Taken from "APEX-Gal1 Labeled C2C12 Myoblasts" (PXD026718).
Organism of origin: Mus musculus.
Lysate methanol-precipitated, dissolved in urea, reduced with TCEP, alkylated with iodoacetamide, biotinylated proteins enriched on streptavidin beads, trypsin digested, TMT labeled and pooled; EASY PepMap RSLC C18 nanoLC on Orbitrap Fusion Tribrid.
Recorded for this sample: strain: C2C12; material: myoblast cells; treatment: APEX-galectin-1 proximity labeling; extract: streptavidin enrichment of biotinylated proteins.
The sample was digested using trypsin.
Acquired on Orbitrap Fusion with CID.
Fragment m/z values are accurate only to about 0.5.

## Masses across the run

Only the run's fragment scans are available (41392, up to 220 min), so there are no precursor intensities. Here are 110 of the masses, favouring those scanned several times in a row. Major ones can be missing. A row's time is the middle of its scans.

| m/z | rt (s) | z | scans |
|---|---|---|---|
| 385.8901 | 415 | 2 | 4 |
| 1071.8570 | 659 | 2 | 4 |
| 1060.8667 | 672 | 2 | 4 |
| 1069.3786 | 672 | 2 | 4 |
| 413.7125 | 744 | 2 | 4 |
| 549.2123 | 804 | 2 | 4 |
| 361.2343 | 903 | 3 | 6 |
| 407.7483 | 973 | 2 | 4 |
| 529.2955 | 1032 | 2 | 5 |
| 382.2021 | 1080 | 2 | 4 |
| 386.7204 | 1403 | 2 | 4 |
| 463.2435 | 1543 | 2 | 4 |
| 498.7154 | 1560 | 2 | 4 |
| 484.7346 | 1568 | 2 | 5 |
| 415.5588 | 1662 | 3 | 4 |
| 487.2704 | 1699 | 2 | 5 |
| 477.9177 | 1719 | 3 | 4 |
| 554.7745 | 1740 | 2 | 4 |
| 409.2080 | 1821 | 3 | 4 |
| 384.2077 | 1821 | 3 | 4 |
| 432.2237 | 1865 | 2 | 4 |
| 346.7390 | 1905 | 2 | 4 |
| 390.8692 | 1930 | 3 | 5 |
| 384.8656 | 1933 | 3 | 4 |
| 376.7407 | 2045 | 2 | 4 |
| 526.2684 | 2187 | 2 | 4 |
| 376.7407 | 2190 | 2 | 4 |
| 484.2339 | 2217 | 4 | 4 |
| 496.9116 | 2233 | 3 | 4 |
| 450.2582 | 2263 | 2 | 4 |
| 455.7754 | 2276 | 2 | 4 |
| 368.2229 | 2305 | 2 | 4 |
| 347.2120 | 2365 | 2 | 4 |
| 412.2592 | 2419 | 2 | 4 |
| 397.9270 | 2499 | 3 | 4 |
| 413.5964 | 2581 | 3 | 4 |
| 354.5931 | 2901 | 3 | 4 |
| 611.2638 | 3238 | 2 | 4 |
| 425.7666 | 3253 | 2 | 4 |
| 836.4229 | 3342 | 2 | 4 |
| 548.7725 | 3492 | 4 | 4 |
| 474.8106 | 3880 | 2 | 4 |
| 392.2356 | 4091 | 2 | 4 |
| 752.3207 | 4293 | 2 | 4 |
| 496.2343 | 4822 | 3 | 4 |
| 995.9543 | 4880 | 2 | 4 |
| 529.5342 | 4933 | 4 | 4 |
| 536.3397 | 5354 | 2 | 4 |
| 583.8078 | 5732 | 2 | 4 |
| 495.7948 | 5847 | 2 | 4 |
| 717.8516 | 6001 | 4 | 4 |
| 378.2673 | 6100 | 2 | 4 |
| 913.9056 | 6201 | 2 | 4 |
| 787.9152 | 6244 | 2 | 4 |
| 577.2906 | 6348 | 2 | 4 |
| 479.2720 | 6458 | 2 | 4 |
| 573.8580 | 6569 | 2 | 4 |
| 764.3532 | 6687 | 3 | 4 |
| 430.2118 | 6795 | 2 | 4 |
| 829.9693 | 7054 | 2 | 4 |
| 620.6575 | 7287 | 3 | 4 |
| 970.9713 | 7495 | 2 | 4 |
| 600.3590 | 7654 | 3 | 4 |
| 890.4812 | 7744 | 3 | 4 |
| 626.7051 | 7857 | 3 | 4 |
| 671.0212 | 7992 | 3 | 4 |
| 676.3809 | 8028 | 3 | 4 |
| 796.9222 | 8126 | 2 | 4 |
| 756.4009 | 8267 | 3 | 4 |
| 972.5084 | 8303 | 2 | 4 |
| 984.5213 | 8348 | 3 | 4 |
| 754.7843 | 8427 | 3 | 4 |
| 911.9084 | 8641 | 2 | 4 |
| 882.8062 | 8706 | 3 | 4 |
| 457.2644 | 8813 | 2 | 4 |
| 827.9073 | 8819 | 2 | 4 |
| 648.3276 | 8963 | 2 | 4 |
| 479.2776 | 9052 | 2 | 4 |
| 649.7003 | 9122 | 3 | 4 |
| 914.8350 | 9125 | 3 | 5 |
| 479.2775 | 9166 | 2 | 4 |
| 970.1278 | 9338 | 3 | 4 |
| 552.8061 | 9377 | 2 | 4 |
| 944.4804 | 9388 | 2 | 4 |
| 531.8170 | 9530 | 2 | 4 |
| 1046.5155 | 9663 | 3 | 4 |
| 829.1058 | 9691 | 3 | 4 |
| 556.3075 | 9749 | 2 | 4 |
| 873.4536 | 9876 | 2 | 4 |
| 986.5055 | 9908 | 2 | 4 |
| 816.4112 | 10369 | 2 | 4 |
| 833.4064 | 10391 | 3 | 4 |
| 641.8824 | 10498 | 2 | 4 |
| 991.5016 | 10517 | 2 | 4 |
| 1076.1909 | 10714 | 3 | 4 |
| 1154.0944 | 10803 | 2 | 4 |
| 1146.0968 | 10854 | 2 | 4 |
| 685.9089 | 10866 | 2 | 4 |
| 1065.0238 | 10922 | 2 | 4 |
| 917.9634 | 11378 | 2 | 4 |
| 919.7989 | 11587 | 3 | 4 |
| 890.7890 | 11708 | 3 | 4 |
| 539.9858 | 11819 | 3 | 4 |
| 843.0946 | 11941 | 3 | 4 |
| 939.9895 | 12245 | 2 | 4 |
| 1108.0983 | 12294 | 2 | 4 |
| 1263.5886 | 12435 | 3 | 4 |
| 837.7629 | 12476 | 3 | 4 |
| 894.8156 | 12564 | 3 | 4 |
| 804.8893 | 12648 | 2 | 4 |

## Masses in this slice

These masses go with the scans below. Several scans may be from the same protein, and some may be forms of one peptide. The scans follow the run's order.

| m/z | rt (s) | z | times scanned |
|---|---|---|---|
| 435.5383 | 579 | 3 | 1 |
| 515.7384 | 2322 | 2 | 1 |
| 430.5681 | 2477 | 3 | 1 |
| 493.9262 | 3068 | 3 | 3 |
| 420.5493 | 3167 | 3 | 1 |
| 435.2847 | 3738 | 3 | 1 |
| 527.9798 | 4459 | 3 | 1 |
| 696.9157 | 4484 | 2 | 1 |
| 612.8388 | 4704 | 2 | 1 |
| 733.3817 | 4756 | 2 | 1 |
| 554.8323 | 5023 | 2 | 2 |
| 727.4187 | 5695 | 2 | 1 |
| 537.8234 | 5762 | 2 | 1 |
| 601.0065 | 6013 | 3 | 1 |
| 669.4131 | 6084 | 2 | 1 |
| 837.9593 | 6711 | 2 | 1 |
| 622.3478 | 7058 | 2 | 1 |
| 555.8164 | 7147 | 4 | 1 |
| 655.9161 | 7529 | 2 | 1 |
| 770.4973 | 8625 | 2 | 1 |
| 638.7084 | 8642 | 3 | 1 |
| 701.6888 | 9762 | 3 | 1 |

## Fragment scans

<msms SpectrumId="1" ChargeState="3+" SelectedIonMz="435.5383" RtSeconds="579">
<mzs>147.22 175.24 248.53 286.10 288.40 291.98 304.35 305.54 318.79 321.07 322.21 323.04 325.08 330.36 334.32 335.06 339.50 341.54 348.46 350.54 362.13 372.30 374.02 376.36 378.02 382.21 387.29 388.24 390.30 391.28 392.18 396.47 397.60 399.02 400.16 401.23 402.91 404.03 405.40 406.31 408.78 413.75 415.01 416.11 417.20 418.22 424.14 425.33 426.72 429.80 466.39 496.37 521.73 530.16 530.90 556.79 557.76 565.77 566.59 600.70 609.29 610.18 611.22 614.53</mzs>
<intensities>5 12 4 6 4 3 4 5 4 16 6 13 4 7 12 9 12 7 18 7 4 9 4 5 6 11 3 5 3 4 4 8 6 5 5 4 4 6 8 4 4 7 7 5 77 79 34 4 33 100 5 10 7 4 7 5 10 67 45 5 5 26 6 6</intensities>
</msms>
Sequence: SSAQHALNSM(ox)SR [0.99]
Fragment matches: 175.24 [y1 or b2] | 339.50 [b7-H2O 2+] | 348.46 [b7 2+] | 429.80 [parent-H2O 3+] | 496.37 [y4] | 565.77 [b11 2+ or y10 2+] | 610.18 [y5] | 611.22 [y5 isotope]

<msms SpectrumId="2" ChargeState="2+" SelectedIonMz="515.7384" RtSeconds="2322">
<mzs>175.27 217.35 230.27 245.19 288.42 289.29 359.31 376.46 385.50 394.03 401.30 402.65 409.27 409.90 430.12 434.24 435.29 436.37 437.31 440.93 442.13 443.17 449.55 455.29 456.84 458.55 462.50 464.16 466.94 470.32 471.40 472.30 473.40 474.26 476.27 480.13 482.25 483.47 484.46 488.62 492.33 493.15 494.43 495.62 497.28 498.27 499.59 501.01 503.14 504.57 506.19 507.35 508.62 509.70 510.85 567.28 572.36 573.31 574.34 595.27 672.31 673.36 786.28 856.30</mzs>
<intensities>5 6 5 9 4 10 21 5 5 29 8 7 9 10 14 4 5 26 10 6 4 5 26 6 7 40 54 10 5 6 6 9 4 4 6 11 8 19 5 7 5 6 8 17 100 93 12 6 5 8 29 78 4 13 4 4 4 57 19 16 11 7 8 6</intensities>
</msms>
Sequence: DENVHFNR [0.98]
Fragment matches: 175.27 [y1] | 245.19 [b2] | 289.29 [y2] | 359.31 [b3] | 394.03 [y6 2+] | 436.37 [y3] | 437.31 [y3 isotope] | 458.55 [y7 2+] | 573.31 [y4] | 574.34 [y4 isotope] | 595.27 [b5] | 672.31 [y5] | 673.36 [y5 isotope]

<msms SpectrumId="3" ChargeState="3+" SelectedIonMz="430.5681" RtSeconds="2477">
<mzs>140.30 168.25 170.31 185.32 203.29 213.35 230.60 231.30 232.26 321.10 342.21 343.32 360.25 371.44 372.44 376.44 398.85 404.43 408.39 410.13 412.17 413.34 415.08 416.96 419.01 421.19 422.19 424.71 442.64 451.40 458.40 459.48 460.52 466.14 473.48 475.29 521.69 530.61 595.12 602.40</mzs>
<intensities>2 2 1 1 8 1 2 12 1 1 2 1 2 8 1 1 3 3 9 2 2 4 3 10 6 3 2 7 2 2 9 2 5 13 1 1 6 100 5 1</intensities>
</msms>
Sequence: TEEDK(tmt)SPVR [0.99]
Fragment matches: 203.29 [a2] | 231.30 [b2] | 342.21 [b3-H2O] | 371.44 [y3] | 372.44 [y3 isotope] | 416.96 [b5 2+] | 458.40 [y4] | 459.48 [y4 isotope] | 460.52 [b6 2+] | 466.14 [y6 2+] | 530.61 [y7 2+] | 595.12 [y8 2+]

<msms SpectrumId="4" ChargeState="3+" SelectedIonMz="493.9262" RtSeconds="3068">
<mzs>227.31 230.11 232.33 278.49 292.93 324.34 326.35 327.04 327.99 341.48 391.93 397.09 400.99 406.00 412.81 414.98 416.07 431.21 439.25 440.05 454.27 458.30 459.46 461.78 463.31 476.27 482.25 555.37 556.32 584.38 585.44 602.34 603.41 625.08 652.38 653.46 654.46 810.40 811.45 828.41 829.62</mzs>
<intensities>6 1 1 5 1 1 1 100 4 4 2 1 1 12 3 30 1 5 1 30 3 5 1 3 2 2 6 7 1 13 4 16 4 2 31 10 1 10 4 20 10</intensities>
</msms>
Sequence: (tmt)-DLPSADSVQYR [0.85]
Fragment matches: 327.04 [y5 2+] | 406.00 [b6-H2O 2+] | 414.98 [b6 2+] | 454.27 [y8-H2O 2+] | 463.31 [y8 2+] | 555.37 [b3] | 556.32 [b3 isotope] | 652.38 [y5] | 810.40 [b6-H2O] | 811.45 [b6-H2O isotope] | 828.41 [b6]

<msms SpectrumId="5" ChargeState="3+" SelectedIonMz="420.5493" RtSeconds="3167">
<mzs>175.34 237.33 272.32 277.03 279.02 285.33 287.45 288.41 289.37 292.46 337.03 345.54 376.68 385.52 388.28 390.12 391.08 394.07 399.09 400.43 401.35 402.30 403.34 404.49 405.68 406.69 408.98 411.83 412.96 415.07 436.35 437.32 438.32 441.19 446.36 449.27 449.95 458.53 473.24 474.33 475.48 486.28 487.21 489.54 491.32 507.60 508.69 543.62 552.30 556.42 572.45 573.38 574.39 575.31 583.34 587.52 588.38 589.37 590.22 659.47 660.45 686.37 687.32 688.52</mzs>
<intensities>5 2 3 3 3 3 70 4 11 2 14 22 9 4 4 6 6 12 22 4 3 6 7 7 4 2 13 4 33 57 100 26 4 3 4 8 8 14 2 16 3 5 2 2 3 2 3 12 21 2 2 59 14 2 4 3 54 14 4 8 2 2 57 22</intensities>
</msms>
Relative to scan 2, the neutral mass is about 229.16 Da heavier. The peaks in common include scan 2's y2, y3, y4, y6 2+ and y7 2+. Shifted by that mass: scan 2's b2 to 474.33, b3 to 588.38.
Sequence: (tmt)-DENVHFNR [0.99]
Fragment matches: 287.45 [y4 2+] | 289.37 [y2] | 337.03 [y5 2+] | 394.07 [y6 2+] | 412.96 [b5 2+] | 436.35 [y3] | 437.32 [y3 isotope] | 446.36 [a2] | 458.53 [y7 2+] | 474.33 [b2] | 475.48 [b2 isotope] | 486.28 [b6 2+] | 543.62 [b7 2+] | 573.38 [y4] | 574.39 [y4 isotope] | 588.38 [b3] | 589.37 [b3 isotope] | 687.32 [b4]

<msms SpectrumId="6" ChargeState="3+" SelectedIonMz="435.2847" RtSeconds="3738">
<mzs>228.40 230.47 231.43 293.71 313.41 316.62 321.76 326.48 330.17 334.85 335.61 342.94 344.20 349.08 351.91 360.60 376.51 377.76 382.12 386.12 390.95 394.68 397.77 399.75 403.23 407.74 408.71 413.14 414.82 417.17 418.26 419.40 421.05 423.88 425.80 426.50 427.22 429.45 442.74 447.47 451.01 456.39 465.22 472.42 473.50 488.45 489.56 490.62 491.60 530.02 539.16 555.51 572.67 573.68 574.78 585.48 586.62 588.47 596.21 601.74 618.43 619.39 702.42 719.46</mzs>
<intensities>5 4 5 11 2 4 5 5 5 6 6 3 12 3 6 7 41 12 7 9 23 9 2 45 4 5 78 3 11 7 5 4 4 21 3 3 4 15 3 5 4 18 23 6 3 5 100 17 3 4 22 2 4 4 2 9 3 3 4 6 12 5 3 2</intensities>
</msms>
Sequence: LNK(tmt)TELK(tmt) [0.85]
Fragment matches: 228.40 [b2] | 344.20 [b4 2+] | 376.51 [y1] | 408.71 [b5 2+] | 429.45 [parent-H2O 3+] | 465.22 [b6 2+] | 489.56 [y2] | 490.62 [y2 isotope] | 539.16 [y5 2+] | 585.48 [b3] | 586.62 [b3 isotope] | 618.43 [y3] | 619.39 [y3 isotope]

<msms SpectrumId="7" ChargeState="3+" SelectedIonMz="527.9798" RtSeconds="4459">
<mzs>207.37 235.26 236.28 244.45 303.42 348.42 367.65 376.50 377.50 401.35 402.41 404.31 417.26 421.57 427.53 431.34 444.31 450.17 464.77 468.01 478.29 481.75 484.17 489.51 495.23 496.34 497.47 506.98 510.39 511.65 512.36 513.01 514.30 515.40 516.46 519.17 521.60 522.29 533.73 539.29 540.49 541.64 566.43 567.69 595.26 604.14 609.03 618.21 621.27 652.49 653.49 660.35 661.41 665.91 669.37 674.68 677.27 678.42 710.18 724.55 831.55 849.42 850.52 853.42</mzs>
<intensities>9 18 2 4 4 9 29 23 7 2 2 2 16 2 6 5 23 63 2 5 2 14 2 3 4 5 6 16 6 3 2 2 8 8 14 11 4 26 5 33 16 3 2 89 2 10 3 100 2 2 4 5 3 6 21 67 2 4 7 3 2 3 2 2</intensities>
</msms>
Sequence: YALTGDEVK(tmt)K(tmt) [0.99]
Fragment matches: 207.37 [a2] | 235.26 [b2] | 348.42 [b3] | 367.65 [y2 2+] | 376.50 [y1] | 377.50 [y1 isotope] | 417.26 [y3 2+] | 450.17 [y8 3+] | 481.75 [y4 2+] | 522.29 [parent-H2O 3+] | 539.29 [y5 2+] | 567.69 [y6 2+] | 604.14 [b9 2+] | 618.21 [y7 2+] | 674.68 [y8 2+] | 710.18 [y9 2+]

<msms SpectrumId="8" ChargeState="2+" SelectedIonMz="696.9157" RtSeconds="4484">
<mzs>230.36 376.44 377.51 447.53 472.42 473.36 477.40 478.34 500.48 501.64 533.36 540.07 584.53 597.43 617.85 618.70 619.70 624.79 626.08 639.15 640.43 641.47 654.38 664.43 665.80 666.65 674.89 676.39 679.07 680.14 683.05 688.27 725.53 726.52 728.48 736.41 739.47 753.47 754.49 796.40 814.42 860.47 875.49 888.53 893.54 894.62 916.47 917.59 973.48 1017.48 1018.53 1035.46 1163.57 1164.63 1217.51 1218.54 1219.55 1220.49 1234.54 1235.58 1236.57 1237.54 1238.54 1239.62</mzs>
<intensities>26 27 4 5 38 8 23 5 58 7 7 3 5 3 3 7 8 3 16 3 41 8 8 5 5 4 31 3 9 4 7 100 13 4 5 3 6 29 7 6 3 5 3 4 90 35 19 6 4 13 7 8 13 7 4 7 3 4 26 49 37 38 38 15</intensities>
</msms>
Sequence: K(tmt)AAPGAEYK(tmt) [0.65]
Fragment matches: 376.44 [y1] | 377.51 [y1 isotope] | 447.53 [y6 2+] | 472.42 [a3] | 500.48 [b3] | 501.64 [b3 isotope] | 597.43 [b4] | 654.38 [b5] | 688.27 [parent-H2O 2+] | 725.53 [b6] | 726.52 [b6 isotope] | 739.47 [y4] | 796.40 [y5] | 875.49 [y6-H2O] | 893.54 [y6] | 894.62 [y6 isotope] | 1017.48 [b8] | 1035.46 [y8]

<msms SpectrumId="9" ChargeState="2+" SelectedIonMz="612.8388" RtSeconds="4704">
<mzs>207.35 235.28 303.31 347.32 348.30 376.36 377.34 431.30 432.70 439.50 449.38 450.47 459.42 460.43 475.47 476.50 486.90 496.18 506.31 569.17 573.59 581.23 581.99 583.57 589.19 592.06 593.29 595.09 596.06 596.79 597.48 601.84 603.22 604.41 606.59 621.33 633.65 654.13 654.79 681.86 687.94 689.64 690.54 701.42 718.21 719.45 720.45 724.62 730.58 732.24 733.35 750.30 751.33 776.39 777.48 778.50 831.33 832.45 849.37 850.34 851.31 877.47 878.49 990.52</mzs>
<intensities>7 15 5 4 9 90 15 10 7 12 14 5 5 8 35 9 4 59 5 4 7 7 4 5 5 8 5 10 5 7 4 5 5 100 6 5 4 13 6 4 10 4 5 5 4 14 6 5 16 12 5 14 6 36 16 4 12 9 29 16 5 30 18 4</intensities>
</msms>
Compared with scan 7, the neutral mass is about 357.25 Da lighter. Recurring here: scan 7's b2, b3 and y1. Shifted by that mass, divided by the ion's charge: scan 7's y7 2+ to 439.50 (y6 2+ here), y8 2+ to 496.18 (y7 2+ here).
Sequence: YALTGDEVK(tmt) [0.99]
Fragment matches: 235.28 [b2] | 348.30 [b3] | 376.36 [y1] | 377.34 [y1 isotope] | 431.30 [b4-H2O] | 439.50 [y6 2+] | 449.38 [b4] | 450.47 [b4 isotope] | 475.47 [y2] | 476.50 [y2 isotope] | 496.18 [y7 2+] | 506.31 [b5] | 603.22 [b6-H2O] | 621.33 [b6] | 701.42 [y4-H2O] | 719.45 [y4] | 720.45 [y4 isotope] | 732.24 [b7-H2O] | 733.35 [b7-H2O isotope] | 750.30 [b7] | 751.33 [b7 isotope] | 776.39 [y5] | 777.48 [y5 isotope] | 831.33 [b8-H2O] | 849.37 [b8] | 850.34 [b8 isotope] | 877.47 [y6] | 878.49 [y6 isotope] | 990.52 [y7]

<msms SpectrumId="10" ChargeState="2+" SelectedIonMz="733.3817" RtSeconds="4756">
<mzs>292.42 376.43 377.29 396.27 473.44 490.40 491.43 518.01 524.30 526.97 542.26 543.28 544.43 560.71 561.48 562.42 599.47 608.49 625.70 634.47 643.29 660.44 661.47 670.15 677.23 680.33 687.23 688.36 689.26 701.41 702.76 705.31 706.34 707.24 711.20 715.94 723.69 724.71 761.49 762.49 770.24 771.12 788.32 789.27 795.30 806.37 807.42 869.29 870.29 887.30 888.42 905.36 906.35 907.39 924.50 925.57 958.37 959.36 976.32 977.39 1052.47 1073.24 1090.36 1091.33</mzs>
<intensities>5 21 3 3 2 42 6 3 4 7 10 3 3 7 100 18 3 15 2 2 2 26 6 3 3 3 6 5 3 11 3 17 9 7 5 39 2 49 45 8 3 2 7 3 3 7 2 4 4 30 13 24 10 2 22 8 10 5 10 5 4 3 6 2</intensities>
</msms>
Sequence: YSYQYTVANK(tmt) [0.99]
Fragment matches: 376.43 [y1] | 377.29 [y1 isotope] | 396.27 [b3-H2O] | 490.40 [y2] | 491.43 [y2 isotope] | 524.30 [b4-H2O] | 542.26 [b4] | 544.43 [y3-NH3] | 561.48 [y3] | 562.42 [y3 isotope] | 608.49 [y8 2+] | 660.44 [y4] | 661.47 [y4 isotope] | 687.23 [b5-H2O] | 705.31 [b5] | 706.34 [b5 isotope] | 724.71 [parent-H2O 2+] | 761.49 [y5] | 762.49 [y5 isotope] | 788.32 [b6-H2O] | 806.37 [b6] | 807.42 [b6 isotope] | 887.30 [b7-H2O] | 905.36 [b7] | 906.35 [b7 isotope] | 924.50 [y6] | 925.57 [y6 isotope] | 958.37 [b8-H2O] | 976.32 [b8] | 977.39 [b8 isotope] | 1052.47 [y7] | 1090.36 [b9] | 1091.33 [b9 isotope]

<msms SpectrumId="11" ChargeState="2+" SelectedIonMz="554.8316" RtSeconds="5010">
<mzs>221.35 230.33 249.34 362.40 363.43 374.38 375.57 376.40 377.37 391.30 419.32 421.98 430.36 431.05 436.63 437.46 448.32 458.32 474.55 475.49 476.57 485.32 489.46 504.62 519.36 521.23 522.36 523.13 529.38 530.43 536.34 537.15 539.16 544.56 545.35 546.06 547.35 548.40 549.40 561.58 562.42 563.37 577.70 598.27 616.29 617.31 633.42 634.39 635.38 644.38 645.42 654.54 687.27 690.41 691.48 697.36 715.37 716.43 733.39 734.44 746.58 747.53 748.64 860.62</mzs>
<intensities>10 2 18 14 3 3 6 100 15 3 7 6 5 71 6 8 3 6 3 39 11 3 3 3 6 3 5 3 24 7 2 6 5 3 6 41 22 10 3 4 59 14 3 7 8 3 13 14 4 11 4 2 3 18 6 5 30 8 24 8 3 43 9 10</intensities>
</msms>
Sequence: TFLGGASVK(tmt) [0.99]
Fragment matches: 221.35 [a2] | 249.34 [b2] | 362.40 [b3] | 363.43 [b3 isotope] | 376.40 [y1] | 377.37 [y1 isotope] | 419.32 [b4] | 431.05 [y7 2+] | 475.49 [y2] | 476.57 [y2 isotope] | 529.38 [b6-H2O] | 530.43 [b6-H2O isotope] | 546.06 [parent-H2O 2+] | 547.35 [b6] | 548.40 [b6 isotope] | 562.42 [y3] | 563.37 [y3 isotope] | 616.29 [b7-H2O] | 617.31 [b7-H2O isotope] | 633.42 [y4] | 634.39 [b7] | 635.38 [b7 isotope] | 690.41 [y5] | 691.48 [y5 isotope] | 715.37 [b8-H2O] | 716.43 [b8-H2O isotope] | 733.39 [b8] | 734.44 [b8 isotope] | 747.53 [y6] | 748.64 [y6 isotope] | 860.62 [y7]

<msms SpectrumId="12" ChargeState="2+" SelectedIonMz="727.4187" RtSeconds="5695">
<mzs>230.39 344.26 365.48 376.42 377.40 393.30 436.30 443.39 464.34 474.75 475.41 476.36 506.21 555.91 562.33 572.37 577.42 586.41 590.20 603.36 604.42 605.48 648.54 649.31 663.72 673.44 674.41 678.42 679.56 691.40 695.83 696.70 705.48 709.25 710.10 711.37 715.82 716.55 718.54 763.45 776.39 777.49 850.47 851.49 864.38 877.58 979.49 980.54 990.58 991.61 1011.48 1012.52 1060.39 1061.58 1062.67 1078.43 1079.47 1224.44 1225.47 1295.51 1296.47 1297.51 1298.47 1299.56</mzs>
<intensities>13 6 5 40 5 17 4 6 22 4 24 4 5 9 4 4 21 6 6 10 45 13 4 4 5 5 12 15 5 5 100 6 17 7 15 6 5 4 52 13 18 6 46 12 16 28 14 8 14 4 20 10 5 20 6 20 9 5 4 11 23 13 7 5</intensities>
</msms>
Compared with scan 9, this peptide measures about 229.16 Da heavier. The peaks in common include scan 9's y1, y2, y5, y6 and y7. Shifted by that mass: scan 9's b2 to 464.34, b3 to 577.42, b4 to 678.42, b6 to 850.47, b7 to 979.49.
Sequence: (tmt)-YALTGDEVK(tmt) [0.99]
Fragment matches: 376.42 [y1] | 377.40 [y1 isotope] | 393.30 [b1] | 436.30 [a2] | 464.34 [b2] | 475.41 [y2] | 476.36 [y2 isotope] | 577.42 [b3] | 586.41 [y3-H2O] | 604.42 [y3] | 605.48 [y3 isotope] | 678.42 [b4] | 679.56 [b4 isotope] | 718.54 [parent-H2O 2+] | 776.39 [y5] | 777.49 [y5 isotope] | 850.47 [b6] | 851.49 [b6 isotope] | 877.58 [y6] | 979.49 [b7] | 980.54 [b7 isotope] | 990.58 [y7] | 991.61 [y7 isotope] | 1061.58 [y8] | 1062.67 [y8 isotope]

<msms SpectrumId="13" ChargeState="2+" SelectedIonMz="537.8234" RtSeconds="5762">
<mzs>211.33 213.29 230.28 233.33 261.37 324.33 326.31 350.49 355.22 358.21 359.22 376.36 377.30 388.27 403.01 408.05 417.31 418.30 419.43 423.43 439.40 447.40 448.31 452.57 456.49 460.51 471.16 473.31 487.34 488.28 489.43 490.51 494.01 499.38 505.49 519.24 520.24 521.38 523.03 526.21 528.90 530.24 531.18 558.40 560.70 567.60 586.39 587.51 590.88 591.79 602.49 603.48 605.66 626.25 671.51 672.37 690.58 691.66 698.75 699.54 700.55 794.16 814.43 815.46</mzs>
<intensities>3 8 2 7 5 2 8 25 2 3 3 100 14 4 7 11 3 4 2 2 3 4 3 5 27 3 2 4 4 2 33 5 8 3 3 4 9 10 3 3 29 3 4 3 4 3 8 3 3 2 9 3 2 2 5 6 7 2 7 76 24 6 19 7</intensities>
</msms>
Sequence: YPDPLIK(tmt) [0.99]
Fragment matches: 350.49 [y4 2+] | 358.21 [b3-H2O] | 376.36 [y1] | 377.30 [y1 isotope] | 408.05 [y5 2+] | 456.49 [y6 2+] | 473.31 [b4] | 489.43 [y2] | 490.51 [y2 isotope] | 528.90 [parent-H2O 2+] | 558.40 [a5] | 586.39 [b5] | 587.51 [b5 isotope] | 602.49 [y3] | 603.48 [y3 isotope] | 699.54 [y4] | 700.55 [y4 isotope]

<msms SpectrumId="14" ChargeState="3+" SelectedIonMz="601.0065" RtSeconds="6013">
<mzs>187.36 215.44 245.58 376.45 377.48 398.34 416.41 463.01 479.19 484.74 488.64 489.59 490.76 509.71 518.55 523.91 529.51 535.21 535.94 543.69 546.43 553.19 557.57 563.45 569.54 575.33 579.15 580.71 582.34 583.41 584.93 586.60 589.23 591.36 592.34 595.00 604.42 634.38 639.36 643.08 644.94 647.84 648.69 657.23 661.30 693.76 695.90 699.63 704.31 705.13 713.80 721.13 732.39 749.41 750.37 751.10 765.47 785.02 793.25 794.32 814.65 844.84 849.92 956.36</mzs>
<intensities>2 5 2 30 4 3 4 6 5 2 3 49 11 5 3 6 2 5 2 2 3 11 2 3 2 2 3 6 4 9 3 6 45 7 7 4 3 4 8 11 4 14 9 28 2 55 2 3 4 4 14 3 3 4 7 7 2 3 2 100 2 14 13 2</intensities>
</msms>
Sequence: LTSNPLASHDYILK(tmt) [0.99]
Fragment matches: 376.45 [y1] | 377.48 [y1 isotope] | 489.59 [y2] | 490.76 [y2 isotope] | 553.19 [y7 2+] | 644.94 [y9 2+] | 647.84 [b12-H2O 2+] | 657.23 [b12 2+] | 693.76 [y10 2+] | 713.80 [b13 2+] | 765.47 [y4] | 794.32 [y12 2+] | 844.84 [y13 2+]

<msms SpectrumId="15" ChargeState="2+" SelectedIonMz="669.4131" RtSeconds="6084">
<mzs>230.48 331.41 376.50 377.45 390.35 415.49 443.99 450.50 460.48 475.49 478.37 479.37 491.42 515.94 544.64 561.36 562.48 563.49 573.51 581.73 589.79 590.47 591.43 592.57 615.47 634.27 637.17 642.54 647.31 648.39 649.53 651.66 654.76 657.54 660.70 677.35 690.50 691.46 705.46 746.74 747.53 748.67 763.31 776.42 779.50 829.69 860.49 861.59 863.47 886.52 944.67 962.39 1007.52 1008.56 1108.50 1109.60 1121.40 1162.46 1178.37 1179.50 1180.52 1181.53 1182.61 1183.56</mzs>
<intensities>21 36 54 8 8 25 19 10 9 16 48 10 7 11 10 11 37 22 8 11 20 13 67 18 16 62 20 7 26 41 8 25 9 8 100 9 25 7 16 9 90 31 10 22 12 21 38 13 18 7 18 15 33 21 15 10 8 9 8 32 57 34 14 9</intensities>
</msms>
Compared with scan 11, the neutral mass is about 229.16 Da heavier. Recurring here: scan 11's y1, y2, y3, y5, y6 and y7. Moved by the same mass: that scan's b2 to 478.37, b3 to 591.43, b4 to 648.39, b6 to 776.42, b7 to 863.47.
Sequence: (tmt)-TFLGGASVK(tmt) [0.99]
Fragment matches: 331.41 [b1] | 376.50 [y1] | 377.45 [y1 isotope] | 450.50 [a2] | 460.48 [b2-H2O] | 475.49 [y2] | 478.37 [b2] | 479.37 [b2 isotope] | 562.48 [y3] | 573.51 [b3-H2O] | 591.43 [b3] | 592.57 [b3 isotope] | 615.47 [y4-H2O] | 648.39 [b4] | 649.53 [b4 isotope] | 660.70 [parent-H2O 2+] | 690.50 [y5] | 691.46 [y5 isotope] | 705.46 [b5] | 747.53 [y6] | 748.67 [y6 isotope] | 776.42 [b6] | 860.49 [y7] | 861.59 [y7 isotope] | 863.47 [b7] | 944.67 [b8-H2O] | 1007.52 [y8] | 1008.56 [y8 isotope]

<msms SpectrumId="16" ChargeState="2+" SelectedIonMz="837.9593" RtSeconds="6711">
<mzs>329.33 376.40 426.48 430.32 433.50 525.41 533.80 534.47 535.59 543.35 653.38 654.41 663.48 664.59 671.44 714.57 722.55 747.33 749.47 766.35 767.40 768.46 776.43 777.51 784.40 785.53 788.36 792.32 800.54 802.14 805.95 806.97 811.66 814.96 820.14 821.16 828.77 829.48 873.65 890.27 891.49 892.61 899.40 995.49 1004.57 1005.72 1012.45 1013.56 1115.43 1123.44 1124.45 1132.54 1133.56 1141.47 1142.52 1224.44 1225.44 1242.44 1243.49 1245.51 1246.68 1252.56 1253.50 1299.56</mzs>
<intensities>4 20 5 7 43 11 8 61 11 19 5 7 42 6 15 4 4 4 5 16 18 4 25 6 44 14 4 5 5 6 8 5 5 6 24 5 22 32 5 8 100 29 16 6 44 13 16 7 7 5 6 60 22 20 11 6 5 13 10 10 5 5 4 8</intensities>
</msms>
Sequence: VNDTIQIDLETGK(tmt) [0.99]
Fragment matches: 329.33 [b3] | 376.40 [y1] | 430.32 [b4] | 433.50 [y2] | 525.41 [b5-H2O] | 534.47 [y3] | 535.59 [y3 isotope] | 543.35 [b5] | 653.38 [b6-H2O] | 654.41 [b6-NH3] | 663.48 [y4] | 664.59 [y4 isotope] | 671.44 [b6] | 766.35 [b7-H2O] | 767.40 [b7-NH3] | 768.46 [b7-NH3 isotope] | 776.43 [y5] | 777.51 [y5 isotope] | 784.40 [b7] | 785.53 [b7 isotope] | 828.77 [parent-H2O 2+] | 891.49 [y6] | 892.61 [y6 isotope] | 899.40 [b8] | 995.49 [b9-NH3] | 1004.57 [y7] | 1005.72 [y7 isotope] | 1012.45 [b9] | 1013.56 [b9 isotope] | 1123.44 [b10-H2O] | 1124.45 [b10-NH3] | 1132.54 [y8] | 1133.56 [y8 isotope] | 1141.47 [b10] | 1142.52 [b10 isotope] | 1242.44 [b11] | 1243.49 [b11 isotope] | 1245.51 [y9] | 1246.68 [y9 isotope] | 1299.56 [b12]

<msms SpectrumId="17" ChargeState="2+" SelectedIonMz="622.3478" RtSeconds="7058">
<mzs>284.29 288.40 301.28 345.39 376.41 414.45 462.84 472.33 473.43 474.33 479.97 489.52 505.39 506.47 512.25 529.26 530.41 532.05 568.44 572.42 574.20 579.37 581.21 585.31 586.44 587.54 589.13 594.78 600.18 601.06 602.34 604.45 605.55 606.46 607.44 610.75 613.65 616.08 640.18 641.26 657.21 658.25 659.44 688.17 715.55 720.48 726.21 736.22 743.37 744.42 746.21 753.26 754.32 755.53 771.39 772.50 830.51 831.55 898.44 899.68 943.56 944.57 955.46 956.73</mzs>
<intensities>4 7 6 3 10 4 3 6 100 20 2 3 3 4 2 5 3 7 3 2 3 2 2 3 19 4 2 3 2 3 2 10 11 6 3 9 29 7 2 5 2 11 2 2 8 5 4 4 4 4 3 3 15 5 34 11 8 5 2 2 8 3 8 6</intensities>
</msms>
Sequence: WNLDELPK(tmt) [0.99]
Fragment matches: 301.28 [b2] | 376.41 [y1] | 473.43 [y2] | 474.33 [y2 isotope] | 512.25 [b4-NH3] | 529.26 [b4] | 568.44 [y3-H2O] | 586.44 [y3] | 587.54 [y3 isotope] | 613.65 [parent-H2O 2+] | 641.26 [b5-NH3] | 658.25 [b5] | 659.44 [b5 isotope] | 715.55 [y4] | 743.37 [a6] | 754.32 [b6-NH3] | 771.39 [b6] | 772.50 [b6 isotope] | 830.51 [y5] | 831.55 [y5 isotope] | 943.56 [y6] | 944.57 [y6 isotope]

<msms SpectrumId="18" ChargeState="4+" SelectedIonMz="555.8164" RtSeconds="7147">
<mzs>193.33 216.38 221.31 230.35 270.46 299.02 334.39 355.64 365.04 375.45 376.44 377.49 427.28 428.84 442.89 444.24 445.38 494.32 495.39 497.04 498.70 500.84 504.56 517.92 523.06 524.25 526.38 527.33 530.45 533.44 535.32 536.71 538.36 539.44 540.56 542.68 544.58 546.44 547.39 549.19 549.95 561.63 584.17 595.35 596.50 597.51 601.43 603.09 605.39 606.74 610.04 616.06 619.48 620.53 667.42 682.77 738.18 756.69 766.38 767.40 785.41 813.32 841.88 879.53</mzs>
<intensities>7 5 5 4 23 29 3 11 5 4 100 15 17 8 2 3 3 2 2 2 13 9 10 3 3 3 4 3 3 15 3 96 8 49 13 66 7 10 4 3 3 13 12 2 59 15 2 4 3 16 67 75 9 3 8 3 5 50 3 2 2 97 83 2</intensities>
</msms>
Sequence: DDASK(tmt)PVHLTAFLGYK(tmt) [0.99]
Fragment matches: 270.46 [y2 2+] | 299.02 [y3 2+] | 355.64 [y4 2+] | 376.44 [y1] | 377.49 [y1 isotope] | 427.28 [y9 3+] | 539.44 [y2] | 542.68 [b13 3+] | 561.63 [b14 3+] | 596.50 [y3] | 597.51 [y3 isotope] | 616.06 [b15 3+] | 738.18 [y11 2+] | 756.69 [b12 2+] | 813.32 [b13 2+] | 841.88 [b14 2+]

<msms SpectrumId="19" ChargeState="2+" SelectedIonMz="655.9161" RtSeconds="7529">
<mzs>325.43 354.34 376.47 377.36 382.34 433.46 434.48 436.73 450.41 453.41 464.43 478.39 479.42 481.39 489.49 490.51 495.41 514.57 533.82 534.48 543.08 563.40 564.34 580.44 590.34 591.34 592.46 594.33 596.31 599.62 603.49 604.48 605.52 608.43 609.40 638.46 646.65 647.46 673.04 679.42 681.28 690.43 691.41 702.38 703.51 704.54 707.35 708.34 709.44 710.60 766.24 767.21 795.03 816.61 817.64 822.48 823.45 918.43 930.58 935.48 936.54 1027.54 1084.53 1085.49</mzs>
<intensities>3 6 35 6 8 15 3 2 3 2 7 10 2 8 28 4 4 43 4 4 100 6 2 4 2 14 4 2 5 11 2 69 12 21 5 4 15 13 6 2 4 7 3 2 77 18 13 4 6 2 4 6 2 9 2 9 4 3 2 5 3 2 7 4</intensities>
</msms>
Sequence: LLGPNIVDLK(tmt) [0.99]
Fragment matches: 376.47 [y1] | 377.36 [y1 isotope] | 478.39 [b5-NH3] | 479.42 [b5-NH3 isotope] | 489.49 [y2] | 490.51 [y2 isotope] | 495.41 [b5] | 514.57 [y7 2+] | 543.08 [y8 2+] | 580.44 [a6] | 591.34 [b6-NH3] | 592.46 [b6-NH3 isotope] | 599.62 [y9 2+] | 604.48 [y3] | 605.52 [y3 isotope] | 608.43 [b6] | 609.40 [b6 isotope] | 690.43 [b7-NH3] | 691.41 [b7-NH3 isotope] | 703.51 [y4] | 704.54 [y4 isotope] | 707.35 [b7] | 708.34 [b7 isotope] | 816.61 [y5] | 817.64 [y5 isotope] | 822.48 [b8] | 823.45 [b8 isotope] | 930.58 [y6]

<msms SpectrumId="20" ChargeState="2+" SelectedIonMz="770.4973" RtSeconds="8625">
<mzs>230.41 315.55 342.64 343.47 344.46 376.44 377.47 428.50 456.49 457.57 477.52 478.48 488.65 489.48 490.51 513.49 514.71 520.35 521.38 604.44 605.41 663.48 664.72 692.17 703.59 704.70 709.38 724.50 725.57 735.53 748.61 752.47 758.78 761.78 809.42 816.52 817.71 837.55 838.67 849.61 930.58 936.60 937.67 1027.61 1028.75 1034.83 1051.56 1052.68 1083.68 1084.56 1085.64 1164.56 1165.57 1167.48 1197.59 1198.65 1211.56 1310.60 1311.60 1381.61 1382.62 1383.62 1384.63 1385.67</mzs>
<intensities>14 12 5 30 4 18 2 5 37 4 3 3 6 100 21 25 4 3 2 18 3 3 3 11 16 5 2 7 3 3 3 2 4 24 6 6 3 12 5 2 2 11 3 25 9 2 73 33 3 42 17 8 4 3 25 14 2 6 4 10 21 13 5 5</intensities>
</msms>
Compared with scan 19, the neutral mass is about 229.16 Da heavier. Shared peaks include scan 19's y1, y2, y3, y4, y5 and y6. Shifted by that mass: scan 19's b5 to 724.50, b6 to 837.55, b7 to 936.60, b8 to 1051.56.
Sequence: (tmt)-LLGPNIVDLK(tmt) [0.99]
Fragment matches: 315.55 [a1] | 343.47 [b1] | 376.44 [y1] | 377.47 [y1 isotope] | 428.50 [a2] | 456.49 [b2] | 457.57 [b2 isotope] | 489.48 [y2] | 490.51 [y2 isotope] | 513.49 [b3] | 604.44 [y3] | 605.41 [y3 isotope] | 703.59 [y4] | 704.70 [y4 isotope] | 724.50 [b5] | 725.57 [b5 isotope] | 761.78 [parent-H2O 2+] | 816.52 [y5] | 817.71 [y5 isotope] | 837.55 [b6] | 838.67 [b6 isotope] | 930.58 [y6] | 936.60 [b7] | 937.67 [b7 isotope] | 1027.61 [y7] | 1028.75 [y7 isotope] | 1051.56 [b8] | 1052.68 [b8 isotope] | 1084.56 [y8] | 1085.64 [y8 isotope] | 1197.59 [y9] | 1198.65 [y9 isotope]

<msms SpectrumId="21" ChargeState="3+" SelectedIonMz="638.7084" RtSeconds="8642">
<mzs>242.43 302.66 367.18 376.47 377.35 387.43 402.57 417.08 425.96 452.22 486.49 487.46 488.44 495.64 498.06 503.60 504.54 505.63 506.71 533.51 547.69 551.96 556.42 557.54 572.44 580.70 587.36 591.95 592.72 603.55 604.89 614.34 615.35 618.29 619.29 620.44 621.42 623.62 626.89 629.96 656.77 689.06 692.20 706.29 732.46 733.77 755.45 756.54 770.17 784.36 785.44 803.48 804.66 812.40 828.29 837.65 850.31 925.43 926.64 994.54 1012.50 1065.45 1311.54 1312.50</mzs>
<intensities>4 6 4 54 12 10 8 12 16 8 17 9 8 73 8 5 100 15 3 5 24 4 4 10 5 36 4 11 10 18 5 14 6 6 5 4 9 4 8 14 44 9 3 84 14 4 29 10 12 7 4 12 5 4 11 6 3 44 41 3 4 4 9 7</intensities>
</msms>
Sequence: LQVDSLVGLSVAEVQK(tmt) [0.99]
Fragment matches: 376.47 [y1] | 377.35 [y1 isotope] | 402.57 [y5 2+] | 486.49 [y2-H2O] | 495.64 [y7 2+] | 498.06 [b10-H2O 2+] | 504.54 [y2] | 505.63 [y2 isotope] | 547.69 [b11-H2O 2+] | 551.96 [y8 2+] | 556.42 [b11 2+] | 580.70 [y9 2+] | 591.95 [b12 2+] | 603.55 [y3] | 629.96 [y10 2+] | 656.77 [b13 2+] | 706.29 [b14 2+] | 732.46 [y4] | 755.45 [b7] | 756.54 [b7 isotope] | 770.17 [b15 2+] | 803.48 [y5] | 804.66 [y5 isotope] | 812.40 [b8] | 828.29 [y14-H2O 2+] | 925.43 [b9] | 994.54 [b10-H2O] | 1012.50 [b10]

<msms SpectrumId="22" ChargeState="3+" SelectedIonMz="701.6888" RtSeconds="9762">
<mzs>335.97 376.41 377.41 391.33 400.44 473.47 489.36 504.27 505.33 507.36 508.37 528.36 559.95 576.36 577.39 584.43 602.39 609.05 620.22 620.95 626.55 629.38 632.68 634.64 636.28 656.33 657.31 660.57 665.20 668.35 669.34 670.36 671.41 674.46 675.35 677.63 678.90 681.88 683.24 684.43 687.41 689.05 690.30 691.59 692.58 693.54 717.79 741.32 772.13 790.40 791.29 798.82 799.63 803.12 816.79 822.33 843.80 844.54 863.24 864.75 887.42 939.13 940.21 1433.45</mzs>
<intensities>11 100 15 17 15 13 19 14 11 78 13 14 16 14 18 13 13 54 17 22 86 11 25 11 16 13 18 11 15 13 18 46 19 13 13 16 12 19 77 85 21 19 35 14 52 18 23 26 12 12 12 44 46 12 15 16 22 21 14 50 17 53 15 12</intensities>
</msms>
Sequence: LEDLSESIVNDFAYMK(tmt) [0.99]
Fragment matches: 335.97 [y3 2+] | 376.41 [y1] | 377.41 [y1 isotope] | 489.36 [y2-H2O] | 507.36 [y2] | 508.37 [y2 isotope] | 609.05 [y8 2+] | 669.34 [b6-H2O] | 670.36 [y3] | 671.41 [y3 isotope] | 681.88 [b12 2+] | 687.41 [b6] | 717.79 [b13 2+] | 741.32 [y4] | 798.82 [b14 2+] | 864.75 [b15 2+] | 887.42 [b8]

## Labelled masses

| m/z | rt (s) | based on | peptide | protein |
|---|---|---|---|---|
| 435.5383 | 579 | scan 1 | SSAQHALNSM(ox)SR | Cxcr4 |
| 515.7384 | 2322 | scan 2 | DENVHFNR | Cxcr4 |
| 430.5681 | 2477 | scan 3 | TEEDK(tmt)SPVR | Msln |
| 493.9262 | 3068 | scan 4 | (tmt)-DLPSADSVQYR | Nup205 |
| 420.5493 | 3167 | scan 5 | (tmt)-DENVHFNR | Cxcr4 |
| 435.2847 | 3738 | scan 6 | LNK(tmt)TELK(tmt) | S100a4 |
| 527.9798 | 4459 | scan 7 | YALTGDEVK(tmt)K(tmt) | Rps4x |
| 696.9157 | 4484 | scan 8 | K(tmt)AAPGAEYK(tmt) (uncertain) | Rrp12, if the peptide is right |
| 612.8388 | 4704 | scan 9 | YALTGDEVK(tmt) | Rps4x |
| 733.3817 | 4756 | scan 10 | YSYQYTVANK(tmt) | Ergic1 |
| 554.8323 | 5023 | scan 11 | TFLGGASVK(tmt) | Msln |
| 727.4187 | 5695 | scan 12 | (tmt)-YALTGDEVK(tmt) | Rps4x |
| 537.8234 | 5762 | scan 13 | YPDPLIK(tmt) | Rps4x |
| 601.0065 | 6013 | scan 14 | LTSNPLASHDYILK(tmt) | Ergic1 |
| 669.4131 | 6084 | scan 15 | (tmt)-TFLGGASVK(tmt) | Msln |
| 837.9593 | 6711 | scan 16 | VNDTIQIDLETGK(tmt) | Rps4x |
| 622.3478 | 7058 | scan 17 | WNLDELPK(tmt) | Ddx5 |
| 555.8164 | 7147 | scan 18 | DDASK(tmt)PVHLTAFLGYK(tmt) | Rpl3 |
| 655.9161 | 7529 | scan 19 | LLGPNIVDLK(tmt) | Msln |
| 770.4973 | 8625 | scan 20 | (tmt)-LLGPNIVDLK(tmt) | Msln |
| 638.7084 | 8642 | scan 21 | LQVDSLVGLSVAEVQK(tmt) | Msln |
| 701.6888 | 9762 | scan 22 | LEDLSESIVNDFAYMK(tmt) | Tmed10 |

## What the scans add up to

- Scans 1, 2 and 5: 2 peptides of C-X-C chemokine receptor type 4 (Cxcr4, P70658). These scans cover residues 33-40 and 318-329 of its 359 residues.
- Scans 3, 11, 15, 19, 20 and 21: 4 peptides of Mesothelin (Msln, Q61468). These scans cover residues 500-508 and 528-562 of its 625 residues.
- Scans 7, 9, 12, 13 and 16: 4 peptides of Small ribosomal subunit protein eS4 (Rps4x, P62702). These scans cover residues 54-63 and 149-168 of its 263 residues.
- Scans 10 and 14: 2 peptides of Endoplasmic reticulum-Golgi intermediate compartment protein 1 (Ergic1, Q9DC16). These scans cover residues 177-190 and 205-214 of its 290 residues.